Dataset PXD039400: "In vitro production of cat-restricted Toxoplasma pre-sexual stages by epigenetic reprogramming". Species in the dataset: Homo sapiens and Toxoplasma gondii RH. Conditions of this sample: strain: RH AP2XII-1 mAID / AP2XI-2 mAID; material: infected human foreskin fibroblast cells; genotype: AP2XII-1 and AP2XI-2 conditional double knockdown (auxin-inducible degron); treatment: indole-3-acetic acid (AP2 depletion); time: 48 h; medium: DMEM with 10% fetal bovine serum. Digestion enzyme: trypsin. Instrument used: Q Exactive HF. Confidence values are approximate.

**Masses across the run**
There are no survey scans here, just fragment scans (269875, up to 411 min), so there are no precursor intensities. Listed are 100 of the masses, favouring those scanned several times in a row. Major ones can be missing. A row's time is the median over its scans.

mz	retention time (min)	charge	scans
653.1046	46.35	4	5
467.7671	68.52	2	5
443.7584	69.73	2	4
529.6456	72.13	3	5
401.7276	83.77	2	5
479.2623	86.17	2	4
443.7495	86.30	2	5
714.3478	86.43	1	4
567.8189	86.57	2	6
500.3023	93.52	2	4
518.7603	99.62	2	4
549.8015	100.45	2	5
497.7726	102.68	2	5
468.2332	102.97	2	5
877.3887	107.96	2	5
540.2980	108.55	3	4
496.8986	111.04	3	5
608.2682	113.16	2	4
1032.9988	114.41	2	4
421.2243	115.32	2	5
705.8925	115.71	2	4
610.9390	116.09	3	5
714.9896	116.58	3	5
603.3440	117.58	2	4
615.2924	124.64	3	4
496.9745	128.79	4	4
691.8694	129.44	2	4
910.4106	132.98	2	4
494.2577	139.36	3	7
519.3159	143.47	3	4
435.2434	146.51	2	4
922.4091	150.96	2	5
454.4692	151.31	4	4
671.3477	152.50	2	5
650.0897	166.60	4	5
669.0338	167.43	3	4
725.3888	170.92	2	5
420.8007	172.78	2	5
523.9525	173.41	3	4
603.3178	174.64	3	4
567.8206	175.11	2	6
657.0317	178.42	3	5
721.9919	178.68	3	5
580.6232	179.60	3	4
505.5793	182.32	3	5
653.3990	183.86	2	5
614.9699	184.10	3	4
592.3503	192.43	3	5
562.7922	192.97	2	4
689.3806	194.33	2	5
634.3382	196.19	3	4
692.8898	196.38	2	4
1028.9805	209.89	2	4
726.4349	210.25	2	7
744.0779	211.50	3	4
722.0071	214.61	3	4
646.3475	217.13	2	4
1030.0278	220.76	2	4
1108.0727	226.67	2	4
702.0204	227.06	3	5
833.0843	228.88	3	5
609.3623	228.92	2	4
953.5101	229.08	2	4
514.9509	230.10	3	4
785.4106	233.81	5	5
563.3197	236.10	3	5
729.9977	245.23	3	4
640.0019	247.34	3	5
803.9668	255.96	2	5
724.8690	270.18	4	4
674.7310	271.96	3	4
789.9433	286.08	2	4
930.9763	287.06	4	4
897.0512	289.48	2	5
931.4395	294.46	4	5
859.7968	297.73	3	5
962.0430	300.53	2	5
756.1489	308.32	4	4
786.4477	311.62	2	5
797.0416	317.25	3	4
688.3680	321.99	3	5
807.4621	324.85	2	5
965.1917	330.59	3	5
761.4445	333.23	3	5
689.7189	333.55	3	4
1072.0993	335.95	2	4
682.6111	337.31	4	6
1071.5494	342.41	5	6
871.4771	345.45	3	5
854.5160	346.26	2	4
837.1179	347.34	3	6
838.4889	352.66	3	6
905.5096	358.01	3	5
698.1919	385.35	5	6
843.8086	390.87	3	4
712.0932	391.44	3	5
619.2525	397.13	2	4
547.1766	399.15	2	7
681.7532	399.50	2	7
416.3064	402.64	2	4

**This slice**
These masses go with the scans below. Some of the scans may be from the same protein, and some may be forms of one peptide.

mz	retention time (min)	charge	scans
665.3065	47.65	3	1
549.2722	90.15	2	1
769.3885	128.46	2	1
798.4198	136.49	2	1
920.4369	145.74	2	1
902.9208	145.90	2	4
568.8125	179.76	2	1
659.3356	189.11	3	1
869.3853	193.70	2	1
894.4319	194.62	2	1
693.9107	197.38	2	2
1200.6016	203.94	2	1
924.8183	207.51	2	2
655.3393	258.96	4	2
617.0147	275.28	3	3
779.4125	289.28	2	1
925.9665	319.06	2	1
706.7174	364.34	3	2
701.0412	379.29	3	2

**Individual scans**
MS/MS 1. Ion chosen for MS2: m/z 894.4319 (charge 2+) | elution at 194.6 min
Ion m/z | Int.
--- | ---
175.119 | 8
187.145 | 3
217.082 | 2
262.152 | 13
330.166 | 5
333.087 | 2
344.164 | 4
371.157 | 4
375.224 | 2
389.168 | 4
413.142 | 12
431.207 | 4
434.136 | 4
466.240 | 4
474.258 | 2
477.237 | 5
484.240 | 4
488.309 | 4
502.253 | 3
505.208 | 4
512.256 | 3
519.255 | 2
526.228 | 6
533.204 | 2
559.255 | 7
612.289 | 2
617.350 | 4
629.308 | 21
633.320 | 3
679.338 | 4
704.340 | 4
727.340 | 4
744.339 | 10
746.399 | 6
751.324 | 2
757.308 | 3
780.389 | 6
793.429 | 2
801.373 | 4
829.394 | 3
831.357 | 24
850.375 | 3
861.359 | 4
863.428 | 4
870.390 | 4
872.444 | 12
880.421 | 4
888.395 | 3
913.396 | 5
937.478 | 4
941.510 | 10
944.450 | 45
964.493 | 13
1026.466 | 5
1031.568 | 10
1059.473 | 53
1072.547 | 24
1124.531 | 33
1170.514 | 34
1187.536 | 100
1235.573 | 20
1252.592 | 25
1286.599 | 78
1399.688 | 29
ID: ATSELVQDLSDYSGFR [0.99]
What each peak is:
175.119	y1
217.082	internal SE
330.166	internal SEL
371.157	b4-18
389.168	b4
466.240	y4
474.258	a5
484.240	b5-18
502.253	b5
612.289	y5-17
629.308	y5
744.339	y6
831.357	y7
944.450	y8
1059.473	y9
1170.514	y10-17
1187.536	y10
1286.599	y11
1399.688	y12
Looks chimeric with: TC(cam)DGVQC(cam)AFEELVEK/2 at m/z 892.90, with y3 375.224, b4 434.136, y4 488.309, b5 533.204, y5 617.350, y6 746.399, y9 1124.531, y10 1252.592

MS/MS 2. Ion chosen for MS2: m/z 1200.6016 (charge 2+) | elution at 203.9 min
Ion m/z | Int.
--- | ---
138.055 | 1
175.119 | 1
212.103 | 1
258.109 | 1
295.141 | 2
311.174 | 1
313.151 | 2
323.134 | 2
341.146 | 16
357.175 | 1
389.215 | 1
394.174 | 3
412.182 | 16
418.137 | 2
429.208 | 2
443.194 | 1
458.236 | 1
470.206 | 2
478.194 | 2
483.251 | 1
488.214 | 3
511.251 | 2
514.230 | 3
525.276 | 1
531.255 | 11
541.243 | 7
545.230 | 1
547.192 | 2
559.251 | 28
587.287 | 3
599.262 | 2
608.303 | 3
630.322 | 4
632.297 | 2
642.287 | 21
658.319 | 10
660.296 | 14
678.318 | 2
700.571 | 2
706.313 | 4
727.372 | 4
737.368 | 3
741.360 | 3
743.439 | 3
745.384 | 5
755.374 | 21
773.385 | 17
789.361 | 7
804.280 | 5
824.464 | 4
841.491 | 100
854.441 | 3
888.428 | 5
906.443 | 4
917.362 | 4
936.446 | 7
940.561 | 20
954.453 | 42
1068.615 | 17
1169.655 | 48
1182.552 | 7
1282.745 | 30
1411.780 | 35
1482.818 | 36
ID: AAC(cam)EQEDLAELTQVPSGGAALLR picked at isotope +1 [0.90]
What each peak is:
175.119	y1
258.109	internal EQ
418.137	internal C(cam)EQ
804.280	b7
824.464	y9-17
841.491	y9
917.362	b8
940.561	y10
1068.615	y11
1169.655	y12
1282.745	y13
1411.780	y14
1482.818	y15

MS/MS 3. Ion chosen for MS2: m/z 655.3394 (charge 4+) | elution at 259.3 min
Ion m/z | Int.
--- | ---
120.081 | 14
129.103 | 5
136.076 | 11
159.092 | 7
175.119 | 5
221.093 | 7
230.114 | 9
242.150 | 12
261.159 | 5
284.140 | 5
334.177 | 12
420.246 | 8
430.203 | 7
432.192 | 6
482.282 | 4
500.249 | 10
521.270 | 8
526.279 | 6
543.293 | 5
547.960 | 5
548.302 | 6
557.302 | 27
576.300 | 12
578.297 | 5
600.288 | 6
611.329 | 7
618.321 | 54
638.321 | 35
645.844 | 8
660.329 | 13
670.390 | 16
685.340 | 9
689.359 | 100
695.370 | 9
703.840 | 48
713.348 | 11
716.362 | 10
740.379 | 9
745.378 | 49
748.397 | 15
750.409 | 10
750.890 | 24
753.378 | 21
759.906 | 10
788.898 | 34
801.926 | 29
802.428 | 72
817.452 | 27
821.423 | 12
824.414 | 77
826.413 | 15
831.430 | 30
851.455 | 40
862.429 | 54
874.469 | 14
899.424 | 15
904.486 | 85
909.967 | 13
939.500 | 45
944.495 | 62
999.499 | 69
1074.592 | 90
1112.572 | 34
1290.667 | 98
ID: QTAFPWWVLLGHNEHIAPSTASR [0.99]
What each peak is:
120.081	immonium F
159.092	immonium W
175.119	y1
230.114	b2
430.203	b4-18
521.270	y5
618.321	y6
660.329	y12^2
689.359	y7
713.348	b6-18
745.378	y14^2
801.926	y15^2
851.455	y16^2
899.424	b7-18
939.500	y9
944.495	y17^2
1112.572	b9-17

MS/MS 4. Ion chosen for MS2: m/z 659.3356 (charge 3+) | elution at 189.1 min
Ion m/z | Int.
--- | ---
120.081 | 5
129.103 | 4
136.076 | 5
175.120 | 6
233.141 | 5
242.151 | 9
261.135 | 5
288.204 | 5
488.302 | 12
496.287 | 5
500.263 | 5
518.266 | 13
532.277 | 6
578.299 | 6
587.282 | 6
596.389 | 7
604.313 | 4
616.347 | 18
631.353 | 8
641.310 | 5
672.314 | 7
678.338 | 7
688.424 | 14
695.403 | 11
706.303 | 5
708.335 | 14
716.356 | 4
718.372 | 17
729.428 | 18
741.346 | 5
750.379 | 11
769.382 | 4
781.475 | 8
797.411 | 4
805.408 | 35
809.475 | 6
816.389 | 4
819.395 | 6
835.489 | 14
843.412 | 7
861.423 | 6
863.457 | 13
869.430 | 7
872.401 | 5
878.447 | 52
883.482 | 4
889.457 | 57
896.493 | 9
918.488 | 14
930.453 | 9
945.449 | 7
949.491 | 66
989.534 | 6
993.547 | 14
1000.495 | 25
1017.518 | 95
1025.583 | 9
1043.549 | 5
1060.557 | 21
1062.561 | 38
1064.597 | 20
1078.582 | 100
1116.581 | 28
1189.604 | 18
ID: QLFTMSATVLC(cam)FMWLK [0.60]
What each peak is:
120.081	immonium F
129.103	y1-18
242.151	b2
678.338	y11^2
708.335	b6

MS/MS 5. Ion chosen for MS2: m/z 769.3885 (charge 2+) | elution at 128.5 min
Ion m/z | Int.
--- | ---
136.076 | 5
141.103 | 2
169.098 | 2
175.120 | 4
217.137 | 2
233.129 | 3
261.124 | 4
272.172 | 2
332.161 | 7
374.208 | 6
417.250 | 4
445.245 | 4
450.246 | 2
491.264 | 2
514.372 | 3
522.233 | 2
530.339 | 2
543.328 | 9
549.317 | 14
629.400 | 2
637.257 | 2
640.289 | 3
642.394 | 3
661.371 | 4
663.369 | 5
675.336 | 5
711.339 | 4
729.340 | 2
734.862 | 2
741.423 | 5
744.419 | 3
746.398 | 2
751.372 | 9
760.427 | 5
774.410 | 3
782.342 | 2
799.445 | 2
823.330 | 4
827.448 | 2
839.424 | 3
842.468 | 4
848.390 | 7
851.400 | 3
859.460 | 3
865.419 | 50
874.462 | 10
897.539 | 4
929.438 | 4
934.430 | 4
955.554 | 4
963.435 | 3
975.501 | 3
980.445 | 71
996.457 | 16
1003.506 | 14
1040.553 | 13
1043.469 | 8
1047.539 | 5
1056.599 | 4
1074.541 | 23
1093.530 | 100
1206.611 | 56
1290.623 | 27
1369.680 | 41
ID: APYLLDNSDVQFR [0.99]
What each peak is:
136.076	immonium Y
141.103	a2
169.098	b2
175.120	y1
233.129	internal PY-28
261.124	internal PY
332.161	b3
374.208	internal PYL
417.250	a4
445.245	b4
450.246	y3
549.317	y4
751.372	y6
848.390	y7-17
865.419	y7
980.445	y8
1093.530	y9
1206.611	y10
1369.680	y11

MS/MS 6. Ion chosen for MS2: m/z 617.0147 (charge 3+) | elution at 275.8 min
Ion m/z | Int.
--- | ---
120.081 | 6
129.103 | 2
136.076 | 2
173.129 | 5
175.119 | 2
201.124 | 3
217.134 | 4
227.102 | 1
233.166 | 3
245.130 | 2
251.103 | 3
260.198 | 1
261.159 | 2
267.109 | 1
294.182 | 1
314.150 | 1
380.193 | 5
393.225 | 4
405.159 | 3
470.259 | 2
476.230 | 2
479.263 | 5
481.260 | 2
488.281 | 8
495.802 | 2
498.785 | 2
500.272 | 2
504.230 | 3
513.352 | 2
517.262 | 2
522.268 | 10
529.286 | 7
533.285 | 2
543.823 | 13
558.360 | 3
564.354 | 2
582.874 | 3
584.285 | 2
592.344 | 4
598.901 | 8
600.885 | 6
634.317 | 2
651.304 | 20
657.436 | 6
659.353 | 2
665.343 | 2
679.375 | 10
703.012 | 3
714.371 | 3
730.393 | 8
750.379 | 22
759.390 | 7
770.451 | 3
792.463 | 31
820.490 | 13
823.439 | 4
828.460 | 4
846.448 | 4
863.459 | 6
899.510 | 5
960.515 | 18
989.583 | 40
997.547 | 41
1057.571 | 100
ID: SIVLEHLPPLVEEAFR [0.99]
What each peak is:
120.081	immonium F
173.129	a2
175.119	y1
201.124	b2
267.109	internal EH
380.193	internal LEH
393.225	y3
479.263	internal VLEH
522.268	y4
529.286	y9^2
651.304	y5
679.375	b6
750.379	y6
792.463	b7
863.459	y7
960.515	y8
1057.571	y9

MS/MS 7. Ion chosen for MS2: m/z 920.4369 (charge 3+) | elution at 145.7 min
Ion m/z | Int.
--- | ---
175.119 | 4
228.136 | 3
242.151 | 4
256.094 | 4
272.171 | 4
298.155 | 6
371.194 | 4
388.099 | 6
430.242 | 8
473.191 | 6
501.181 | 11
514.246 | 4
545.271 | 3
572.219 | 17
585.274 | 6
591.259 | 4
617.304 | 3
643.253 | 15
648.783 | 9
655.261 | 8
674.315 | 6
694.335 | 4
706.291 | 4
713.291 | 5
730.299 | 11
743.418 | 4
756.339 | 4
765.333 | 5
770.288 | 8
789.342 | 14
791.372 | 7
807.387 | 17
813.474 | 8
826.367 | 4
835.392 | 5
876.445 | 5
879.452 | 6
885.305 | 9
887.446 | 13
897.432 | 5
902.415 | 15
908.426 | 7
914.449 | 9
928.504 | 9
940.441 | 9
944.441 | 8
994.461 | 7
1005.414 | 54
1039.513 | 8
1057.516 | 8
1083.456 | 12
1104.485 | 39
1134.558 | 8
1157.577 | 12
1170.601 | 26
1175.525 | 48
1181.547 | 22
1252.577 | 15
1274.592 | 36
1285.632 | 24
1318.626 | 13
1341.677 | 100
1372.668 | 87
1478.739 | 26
ID: VQEDSGNPLSESAAVVAVSEDEDASPR picked at isotope +1 [0.90]
What each peak is:
175.119	y1
228.136	b2
242.151	internal AAV
272.171	y2
430.242	y4
545.271	y5
674.315	y6
730.299	b7
789.342	y7
940.441	b9
1005.414	y9
1104.485	y10
1175.525	y11
1274.592	y12

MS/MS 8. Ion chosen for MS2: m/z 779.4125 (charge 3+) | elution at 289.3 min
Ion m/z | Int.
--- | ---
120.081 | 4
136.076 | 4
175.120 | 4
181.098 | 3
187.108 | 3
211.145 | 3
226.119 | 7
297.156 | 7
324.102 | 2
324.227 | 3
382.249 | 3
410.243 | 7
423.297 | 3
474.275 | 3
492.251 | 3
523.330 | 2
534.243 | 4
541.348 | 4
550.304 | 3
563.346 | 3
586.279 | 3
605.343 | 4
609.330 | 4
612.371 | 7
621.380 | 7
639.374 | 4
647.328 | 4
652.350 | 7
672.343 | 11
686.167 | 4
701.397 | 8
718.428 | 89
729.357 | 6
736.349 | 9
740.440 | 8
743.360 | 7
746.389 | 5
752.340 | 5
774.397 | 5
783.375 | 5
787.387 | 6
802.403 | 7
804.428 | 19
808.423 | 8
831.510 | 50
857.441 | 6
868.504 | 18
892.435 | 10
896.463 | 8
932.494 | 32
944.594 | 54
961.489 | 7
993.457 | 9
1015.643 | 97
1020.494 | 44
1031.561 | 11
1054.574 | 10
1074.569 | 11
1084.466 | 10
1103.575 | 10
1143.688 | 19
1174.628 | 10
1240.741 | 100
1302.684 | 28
ID: YC(cam)PLLVSLSPSSVQQALM(ox)VAR picked at isotope +1 [0.90]
What each peak is:
136.076	immonium Y
175.120	y1
324.102	b2
492.251	y4
534.243	b4
541.348	y5-64
605.343	y5
647.328	b5
740.440	y7-64
746.389	b6
804.428	y7
868.504	y8-64
932.494	y8
1031.561	y9
1302.684	y12

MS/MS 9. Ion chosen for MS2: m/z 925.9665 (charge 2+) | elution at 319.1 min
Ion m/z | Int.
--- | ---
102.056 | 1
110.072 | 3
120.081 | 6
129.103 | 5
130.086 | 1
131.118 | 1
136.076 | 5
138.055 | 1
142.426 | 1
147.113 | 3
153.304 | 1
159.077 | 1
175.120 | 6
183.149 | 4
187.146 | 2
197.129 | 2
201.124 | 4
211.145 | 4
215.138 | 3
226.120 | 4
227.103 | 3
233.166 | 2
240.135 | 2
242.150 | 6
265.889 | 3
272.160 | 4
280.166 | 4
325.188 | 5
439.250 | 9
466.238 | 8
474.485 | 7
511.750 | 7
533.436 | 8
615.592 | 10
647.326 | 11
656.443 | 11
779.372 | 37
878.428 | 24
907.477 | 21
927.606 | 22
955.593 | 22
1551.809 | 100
ID: no reliable match

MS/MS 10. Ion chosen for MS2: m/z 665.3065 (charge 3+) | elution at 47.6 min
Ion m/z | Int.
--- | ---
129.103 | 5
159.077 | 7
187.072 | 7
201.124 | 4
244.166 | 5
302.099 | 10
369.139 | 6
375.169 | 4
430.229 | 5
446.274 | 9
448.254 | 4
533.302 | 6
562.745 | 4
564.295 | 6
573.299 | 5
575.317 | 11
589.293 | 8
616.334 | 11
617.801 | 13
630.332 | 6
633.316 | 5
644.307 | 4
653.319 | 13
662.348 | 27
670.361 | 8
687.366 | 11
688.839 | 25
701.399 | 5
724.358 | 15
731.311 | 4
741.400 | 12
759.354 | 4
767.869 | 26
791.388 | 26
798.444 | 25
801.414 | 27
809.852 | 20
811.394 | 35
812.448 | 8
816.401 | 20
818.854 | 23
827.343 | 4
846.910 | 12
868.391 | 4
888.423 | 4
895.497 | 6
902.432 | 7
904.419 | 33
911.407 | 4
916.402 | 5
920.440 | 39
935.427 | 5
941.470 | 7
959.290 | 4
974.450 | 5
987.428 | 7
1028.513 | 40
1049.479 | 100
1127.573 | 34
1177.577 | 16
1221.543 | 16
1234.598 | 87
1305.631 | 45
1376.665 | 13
ID: GEDASSAAAGKEEESESLAR [0.99]
What each peak is:
159.077	a2
187.072	b2
201.124	internal SL
302.099	b3
446.274	y4
575.317	y5
589.293	y10^2
617.801	y11^2
644.307	y12-18^2
653.319	y12^2
662.348	y6
688.839	y13^2
724.358	y14^2
759.354	y15-17^2
767.869	y15^2
791.388	y7
811.394	y16^2
846.910	y17^2
902.432	y8-18
904.419	y18^2
920.440	y8
1049.479	y9
1177.577	y10
1234.598	y11
1305.631	y12
1376.665	y13

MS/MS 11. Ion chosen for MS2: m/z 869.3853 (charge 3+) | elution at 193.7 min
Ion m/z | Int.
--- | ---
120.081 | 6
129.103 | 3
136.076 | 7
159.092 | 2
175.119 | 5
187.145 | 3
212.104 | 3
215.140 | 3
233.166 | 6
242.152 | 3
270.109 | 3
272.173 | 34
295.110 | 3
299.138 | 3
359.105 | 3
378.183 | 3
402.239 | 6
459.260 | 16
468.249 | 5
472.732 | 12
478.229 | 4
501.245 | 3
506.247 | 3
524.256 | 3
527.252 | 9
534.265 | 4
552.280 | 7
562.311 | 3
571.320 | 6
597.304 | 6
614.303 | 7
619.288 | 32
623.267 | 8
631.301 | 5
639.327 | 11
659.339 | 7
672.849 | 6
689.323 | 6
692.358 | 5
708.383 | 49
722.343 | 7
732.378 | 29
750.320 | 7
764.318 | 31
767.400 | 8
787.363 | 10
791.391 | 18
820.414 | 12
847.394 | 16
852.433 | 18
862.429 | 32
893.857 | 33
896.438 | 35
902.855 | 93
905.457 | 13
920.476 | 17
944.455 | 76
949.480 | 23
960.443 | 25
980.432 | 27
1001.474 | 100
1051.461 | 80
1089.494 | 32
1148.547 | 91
ID: no confident match

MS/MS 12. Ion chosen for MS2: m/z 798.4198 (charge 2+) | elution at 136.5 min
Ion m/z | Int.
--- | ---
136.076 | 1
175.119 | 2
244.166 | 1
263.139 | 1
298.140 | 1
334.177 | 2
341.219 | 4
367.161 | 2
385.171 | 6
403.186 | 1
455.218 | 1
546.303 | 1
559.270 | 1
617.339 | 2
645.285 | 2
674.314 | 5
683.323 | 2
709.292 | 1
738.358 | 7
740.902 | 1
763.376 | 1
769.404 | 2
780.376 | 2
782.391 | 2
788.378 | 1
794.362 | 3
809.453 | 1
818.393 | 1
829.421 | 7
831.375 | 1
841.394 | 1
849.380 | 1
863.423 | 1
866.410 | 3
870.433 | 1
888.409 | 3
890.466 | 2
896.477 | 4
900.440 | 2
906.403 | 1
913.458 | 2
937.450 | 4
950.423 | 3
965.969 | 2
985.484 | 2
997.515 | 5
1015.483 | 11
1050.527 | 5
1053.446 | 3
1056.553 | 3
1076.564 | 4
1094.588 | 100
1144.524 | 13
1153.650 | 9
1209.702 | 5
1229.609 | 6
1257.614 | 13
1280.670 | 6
ID: DSLSVPTSTYASVLR [0.99]
What each peak is:
136.076	immonium Y
175.119	y1
298.140	b3-18
385.171	b4-18
403.186	b4
740.902	y14^2
809.453	y7
870.433	b9-18
896.477	y8
997.515	y9
1076.564	y10-18
1094.588	y10
1280.670	y12

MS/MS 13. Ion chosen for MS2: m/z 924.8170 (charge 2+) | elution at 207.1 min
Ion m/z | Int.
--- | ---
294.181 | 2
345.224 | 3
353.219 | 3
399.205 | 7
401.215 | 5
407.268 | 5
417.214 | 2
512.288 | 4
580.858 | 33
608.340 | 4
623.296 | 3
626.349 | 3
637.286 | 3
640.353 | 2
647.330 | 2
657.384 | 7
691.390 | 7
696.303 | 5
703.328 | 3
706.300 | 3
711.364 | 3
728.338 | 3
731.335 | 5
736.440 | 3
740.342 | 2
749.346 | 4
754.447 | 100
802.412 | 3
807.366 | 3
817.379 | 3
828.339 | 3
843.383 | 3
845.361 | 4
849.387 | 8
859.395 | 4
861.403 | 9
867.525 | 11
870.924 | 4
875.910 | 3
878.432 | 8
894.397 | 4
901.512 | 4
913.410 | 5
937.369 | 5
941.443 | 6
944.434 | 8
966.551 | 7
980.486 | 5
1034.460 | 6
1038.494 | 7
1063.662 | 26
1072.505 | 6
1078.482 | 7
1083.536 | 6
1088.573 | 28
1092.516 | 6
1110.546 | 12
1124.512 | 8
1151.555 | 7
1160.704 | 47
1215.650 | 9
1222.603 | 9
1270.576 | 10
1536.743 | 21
ID: not identified

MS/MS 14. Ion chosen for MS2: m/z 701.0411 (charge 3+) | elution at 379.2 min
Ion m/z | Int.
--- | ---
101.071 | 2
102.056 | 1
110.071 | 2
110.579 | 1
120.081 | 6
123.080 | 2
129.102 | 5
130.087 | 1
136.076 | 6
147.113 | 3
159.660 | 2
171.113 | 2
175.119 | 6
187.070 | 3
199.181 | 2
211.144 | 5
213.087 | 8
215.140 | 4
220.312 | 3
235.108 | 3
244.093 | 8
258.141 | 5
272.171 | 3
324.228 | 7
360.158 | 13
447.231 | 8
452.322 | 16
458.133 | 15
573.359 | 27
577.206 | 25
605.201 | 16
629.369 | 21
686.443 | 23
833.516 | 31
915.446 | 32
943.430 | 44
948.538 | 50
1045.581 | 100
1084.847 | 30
ID: C(pyrocam)AGEGFKPLLPDFLALLEK [0.70]
What each peak is:
102.056	immonium E
120.081	immonium F
129.102	y1-18
130.087	y1-17
147.113	y1
187.070	internal GE
211.144	internal PL
213.087	internal PD
244.093	internal GEG
258.141	y2-18
324.228	internal PLL
452.322	internal KPLL
458.133	b5
573.359	y5
577.206	a6
605.201	b6
686.443	y6
833.516	y7
943.430	b9
948.538	y8
1045.581	y9

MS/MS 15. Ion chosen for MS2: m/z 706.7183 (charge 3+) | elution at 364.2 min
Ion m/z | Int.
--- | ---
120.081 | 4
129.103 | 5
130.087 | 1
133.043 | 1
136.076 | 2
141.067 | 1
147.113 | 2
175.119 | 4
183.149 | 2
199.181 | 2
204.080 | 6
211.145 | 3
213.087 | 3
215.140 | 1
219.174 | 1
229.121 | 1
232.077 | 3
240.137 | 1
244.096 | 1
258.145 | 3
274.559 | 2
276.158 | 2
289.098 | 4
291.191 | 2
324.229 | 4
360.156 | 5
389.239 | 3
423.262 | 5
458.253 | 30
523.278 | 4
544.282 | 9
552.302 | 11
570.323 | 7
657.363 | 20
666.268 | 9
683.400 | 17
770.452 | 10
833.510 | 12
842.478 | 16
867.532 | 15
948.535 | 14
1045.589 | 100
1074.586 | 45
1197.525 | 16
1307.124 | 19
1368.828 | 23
ID: C(cam)AGEGFKPLLPDFLALLEK [0.99]
What each peak is:
120.081	immonium F
129.103	y1-18
130.087	y1-17
133.043	a1
147.113	y1
183.149	internal PL-28
204.080	a2
211.145	internal PL
213.087	internal PD
232.077	b2
244.096	internal GEG
258.145	y2-18
276.158	y2
289.098	b3
324.229	internal PLL
360.156	internal PDF
389.239	y3
544.282	internal PDFLA
657.363	internal PDFLAL
833.510	y7
842.478	y15-17^2
948.535	y8
1045.589	y9
1368.828	y12

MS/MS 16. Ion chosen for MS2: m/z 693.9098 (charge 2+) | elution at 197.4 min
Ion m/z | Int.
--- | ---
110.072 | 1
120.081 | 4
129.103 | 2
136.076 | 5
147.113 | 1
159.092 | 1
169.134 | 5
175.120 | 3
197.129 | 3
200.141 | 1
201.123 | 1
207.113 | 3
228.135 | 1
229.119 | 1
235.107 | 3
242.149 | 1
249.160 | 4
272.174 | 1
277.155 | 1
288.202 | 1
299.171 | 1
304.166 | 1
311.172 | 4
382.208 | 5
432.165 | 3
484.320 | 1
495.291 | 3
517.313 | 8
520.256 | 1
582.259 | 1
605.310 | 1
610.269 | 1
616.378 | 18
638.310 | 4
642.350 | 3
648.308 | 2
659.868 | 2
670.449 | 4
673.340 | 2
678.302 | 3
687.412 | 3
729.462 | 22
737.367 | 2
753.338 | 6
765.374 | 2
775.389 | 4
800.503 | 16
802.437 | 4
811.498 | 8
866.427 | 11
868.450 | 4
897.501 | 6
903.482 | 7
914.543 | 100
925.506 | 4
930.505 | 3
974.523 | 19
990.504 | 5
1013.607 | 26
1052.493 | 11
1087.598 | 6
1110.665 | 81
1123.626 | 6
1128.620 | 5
ID: YLPVNALVTQLR [0.99]
What each peak is:
136.076	immonium Y
169.134	internal PV-28
175.120	y1
197.129	internal PV
201.123	internal VT
242.149	internal QL
249.160	a2
277.155	b2
288.202	y2
299.171	internal NAL
311.172	internal PVN
382.208	internal PVNA
495.291	internal PVNAL
517.313	y4
616.378	y5
729.462	y6
800.503	y7
914.543	y8
1013.607	y9
1110.665	y10
Looks chimeric with: SFVWLDTDQFK/2 at m/z 693.34, with y1 147.113, b2 235.107, b4 520.256, y5 638.310, y6 753.338, y7 866.427

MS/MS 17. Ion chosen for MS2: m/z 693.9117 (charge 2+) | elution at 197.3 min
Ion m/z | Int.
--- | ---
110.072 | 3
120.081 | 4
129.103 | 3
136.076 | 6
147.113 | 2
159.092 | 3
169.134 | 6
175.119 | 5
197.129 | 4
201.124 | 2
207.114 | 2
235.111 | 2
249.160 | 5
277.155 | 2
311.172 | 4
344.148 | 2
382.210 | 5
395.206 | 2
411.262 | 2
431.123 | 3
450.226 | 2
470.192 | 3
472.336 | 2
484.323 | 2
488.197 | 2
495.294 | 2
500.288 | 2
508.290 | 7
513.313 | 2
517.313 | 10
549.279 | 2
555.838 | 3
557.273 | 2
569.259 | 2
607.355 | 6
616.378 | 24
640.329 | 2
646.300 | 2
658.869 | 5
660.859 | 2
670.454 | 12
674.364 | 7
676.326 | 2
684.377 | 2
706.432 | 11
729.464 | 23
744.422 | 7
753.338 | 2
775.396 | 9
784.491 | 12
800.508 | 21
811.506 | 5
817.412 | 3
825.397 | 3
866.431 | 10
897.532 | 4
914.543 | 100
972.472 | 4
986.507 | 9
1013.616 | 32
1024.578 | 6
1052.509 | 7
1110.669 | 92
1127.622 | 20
Same precursor as scan 16 and at about the same time. Shared peaks include that scan's y1, y4, y5, y6, y7, y8, y9 and y10.
ID: YLPVNALVTQLR [0.99]
What each peak is:
136.076	immonium Y
169.134	internal PV-28
175.119	y1
197.129	internal PV
201.124	internal VT
249.160	a2
277.155	b2
311.172	internal PVN
382.210	internal PVNA
495.294	internal PVNAL
500.288	y4-17
517.313	y4
555.838	y10^2
616.378	y5
729.464	y6
800.508	y7
914.543	y8
1013.616	y9
1110.669	y10

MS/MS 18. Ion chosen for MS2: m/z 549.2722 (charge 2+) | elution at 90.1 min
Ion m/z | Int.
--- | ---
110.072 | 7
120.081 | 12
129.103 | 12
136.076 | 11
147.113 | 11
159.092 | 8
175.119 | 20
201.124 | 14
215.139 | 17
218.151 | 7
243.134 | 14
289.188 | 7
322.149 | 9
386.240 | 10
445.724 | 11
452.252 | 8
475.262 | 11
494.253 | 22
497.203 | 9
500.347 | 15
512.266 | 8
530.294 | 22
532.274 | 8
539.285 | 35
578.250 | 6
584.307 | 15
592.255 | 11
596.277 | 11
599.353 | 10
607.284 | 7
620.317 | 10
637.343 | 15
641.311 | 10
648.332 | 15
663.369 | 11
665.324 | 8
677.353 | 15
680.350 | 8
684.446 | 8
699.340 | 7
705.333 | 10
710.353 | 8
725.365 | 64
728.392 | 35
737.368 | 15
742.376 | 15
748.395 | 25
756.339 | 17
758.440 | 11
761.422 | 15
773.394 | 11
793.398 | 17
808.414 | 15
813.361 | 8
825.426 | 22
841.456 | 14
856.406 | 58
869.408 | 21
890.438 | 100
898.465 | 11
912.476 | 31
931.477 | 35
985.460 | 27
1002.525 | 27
ID: YWAFGSPAAK [0.90]
What each peak is:
120.081	immonium F
129.103	y1-18
136.076	immonium Y
147.113	y1
159.092	immonium W
201.124	y2-17
218.151	y2
289.188	y3
386.240	y4
530.294	y6
748.395	y8

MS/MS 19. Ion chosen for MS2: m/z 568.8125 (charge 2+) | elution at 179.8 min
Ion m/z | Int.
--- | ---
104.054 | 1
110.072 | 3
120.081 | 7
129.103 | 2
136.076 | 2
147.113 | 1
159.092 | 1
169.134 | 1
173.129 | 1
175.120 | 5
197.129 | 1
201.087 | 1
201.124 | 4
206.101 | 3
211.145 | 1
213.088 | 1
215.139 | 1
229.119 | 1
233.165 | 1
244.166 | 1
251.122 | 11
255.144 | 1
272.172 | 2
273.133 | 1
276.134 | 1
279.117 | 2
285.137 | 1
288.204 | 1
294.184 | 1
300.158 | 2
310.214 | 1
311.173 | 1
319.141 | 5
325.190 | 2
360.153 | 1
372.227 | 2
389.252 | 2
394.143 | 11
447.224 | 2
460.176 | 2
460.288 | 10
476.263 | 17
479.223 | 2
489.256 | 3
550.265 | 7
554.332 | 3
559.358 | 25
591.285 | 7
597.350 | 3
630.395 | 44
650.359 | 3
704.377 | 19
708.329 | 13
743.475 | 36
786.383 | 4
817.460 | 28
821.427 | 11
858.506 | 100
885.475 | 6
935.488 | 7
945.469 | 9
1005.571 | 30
ID: MFDLAVATLR [0.99]
What each peak is:
104.054	immonium M
120.081	immonium F
175.120	y1
197.129	internal TL-18
201.124	internal DL-28
215.139	internal TL
229.119	internal DL
251.122	a2
279.117	b2
288.204	y2
300.158	internal DLA
372.227	y3-17
389.252	y3
394.143	b3
447.224	internal FDLA
460.288	y4
559.358	y5
630.395	y6
743.475	y7
858.506	y8
1005.571	y9

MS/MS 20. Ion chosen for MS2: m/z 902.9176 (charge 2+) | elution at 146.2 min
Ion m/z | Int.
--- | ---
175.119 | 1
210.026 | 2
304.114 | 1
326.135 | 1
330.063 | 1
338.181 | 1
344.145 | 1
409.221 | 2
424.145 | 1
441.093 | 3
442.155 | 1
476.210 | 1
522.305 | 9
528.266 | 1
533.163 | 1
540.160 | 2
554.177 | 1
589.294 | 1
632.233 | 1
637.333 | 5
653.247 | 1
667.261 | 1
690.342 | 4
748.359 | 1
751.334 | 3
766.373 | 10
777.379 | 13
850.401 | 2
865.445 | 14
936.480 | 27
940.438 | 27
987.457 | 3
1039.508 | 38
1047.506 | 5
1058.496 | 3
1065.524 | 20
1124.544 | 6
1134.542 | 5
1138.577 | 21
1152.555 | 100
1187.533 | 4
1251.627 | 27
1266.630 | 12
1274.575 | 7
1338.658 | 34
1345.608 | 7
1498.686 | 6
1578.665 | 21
ID: SDTC(cam)SVSEAVEDLAYR picked at isotope +3 [0.90]
What each peak is:
175.119	y1
304.114	b3
326.135	internal VED-18
338.181	y2
344.145	internal VED
409.221	y3
522.305	y4
533.163	b5-18
632.233	b6-18
637.333	y5
748.359	y6-18
766.373	y6
865.445	y7
936.480	y8
1047.506	y9-18
1065.524	y9
1134.542	y10-18
1152.555	y10
1251.627	y11
1338.658	y12
1498.686	y13

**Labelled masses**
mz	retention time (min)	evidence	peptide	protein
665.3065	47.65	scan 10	GEDASSAAAGKEEESESLAR	Uncharacterized protein (A0A7J6KGA8)
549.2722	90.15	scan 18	YWAFGSPAAK	Uncharacterized protein (A0A7J6KGA8)
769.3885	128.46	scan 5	APYLLDNSDVQFR	Uncharacterized protein (A0A7J6KGA8)
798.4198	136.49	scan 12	DSLSVPTSTYASVLR	Uncharacterized protein (A0A7J6KGA8)
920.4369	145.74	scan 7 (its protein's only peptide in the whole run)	VQEDSGNPLSESAAVVAVSEDEDASPR picked at isotope +1	Uncharacterized protein (A0A0F7UVS3) (rests on one peptide)
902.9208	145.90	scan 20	SDTC(cam)SVSEAVEDLAYR picked at isotope +3	Transportin-3 (A0A7J6KBI2)
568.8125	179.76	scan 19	MFDLAVATLR	Uncharacterized protein (A0A7J6KGA8)
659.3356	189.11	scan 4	QLFTMSATVLC(cam)FMWLK (uncertain)	Uncharacterized protein (A0A7J6KGA8), if the peptide is right
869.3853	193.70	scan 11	not assigned	-
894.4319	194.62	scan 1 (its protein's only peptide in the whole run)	ATSELVQDLSDYSGFR	Uncharacterized protein (A0A0F7UVS3) (rests on one peptide)
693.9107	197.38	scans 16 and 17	YLPVNALVTQLR	Uncharacterized protein (A0A7J6KGA8)
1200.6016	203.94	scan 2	AAC(cam)EQEDLAELTQVPSGGAALLR picked at isotope +1	Uncharacterized protein (A0A7J6KGA8)
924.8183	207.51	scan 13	not assigned	-
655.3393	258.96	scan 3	QTAFPWWVLLGHNEHIAPSTASR	Uncharacterized protein (A0A7J6KGA8)
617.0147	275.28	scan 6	SIVLEHLPPLVEEAFR	Transportin-3 (A0A7J6KBI2)
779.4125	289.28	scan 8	YC(cam)PLLVSLSPSSVQQALM(ox)VAR picked at isotope +1	Transportin-3 (A0A7J6KBI2)
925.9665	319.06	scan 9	not assigned	-
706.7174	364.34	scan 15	C(cam)AGEGFKPLLPDFLALLEK	Transportin-3 (A0A7J6KBI2)
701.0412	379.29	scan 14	C(pyrocam)AGEGFKPLLPDFLALLEK (uncertain)	Transportin-3 (A0A7J6KBI2), if the peptide is right

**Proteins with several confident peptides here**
- Scans 1 and 7: 2 peptides of Uncharacterized protein (BN1205_056560, A0A0F7UVS3, Toxoplasma gondii). These scans cover residues 103-129 and 137-152 of its 256 residues.
- Scans 2, 3, 5, 10, 12, 16, 17, 18 and 19: 8 peptides of Uncharacterized protein (TGRH88_005500, A0A7J6KGA8, Toxoplasma gondii). These scans cover residues 211-223, 571-585, 610-632, 663-685, 833-844, 930-939, 1021-1030 and 1035-1054 of its 1292 residues. Scan 4 may belong here too.
- Scans 6, 8, 15 and 20: 4 peptides of Transportin-3 (TGRH88_012620, A0A7J6KBI2, Toxoplasma gondii). These scans cover residues 1000-1018, 1091-1111, 1151-1166 and 1227-1242 of its 1252 residues. Scan 14 may belong here too.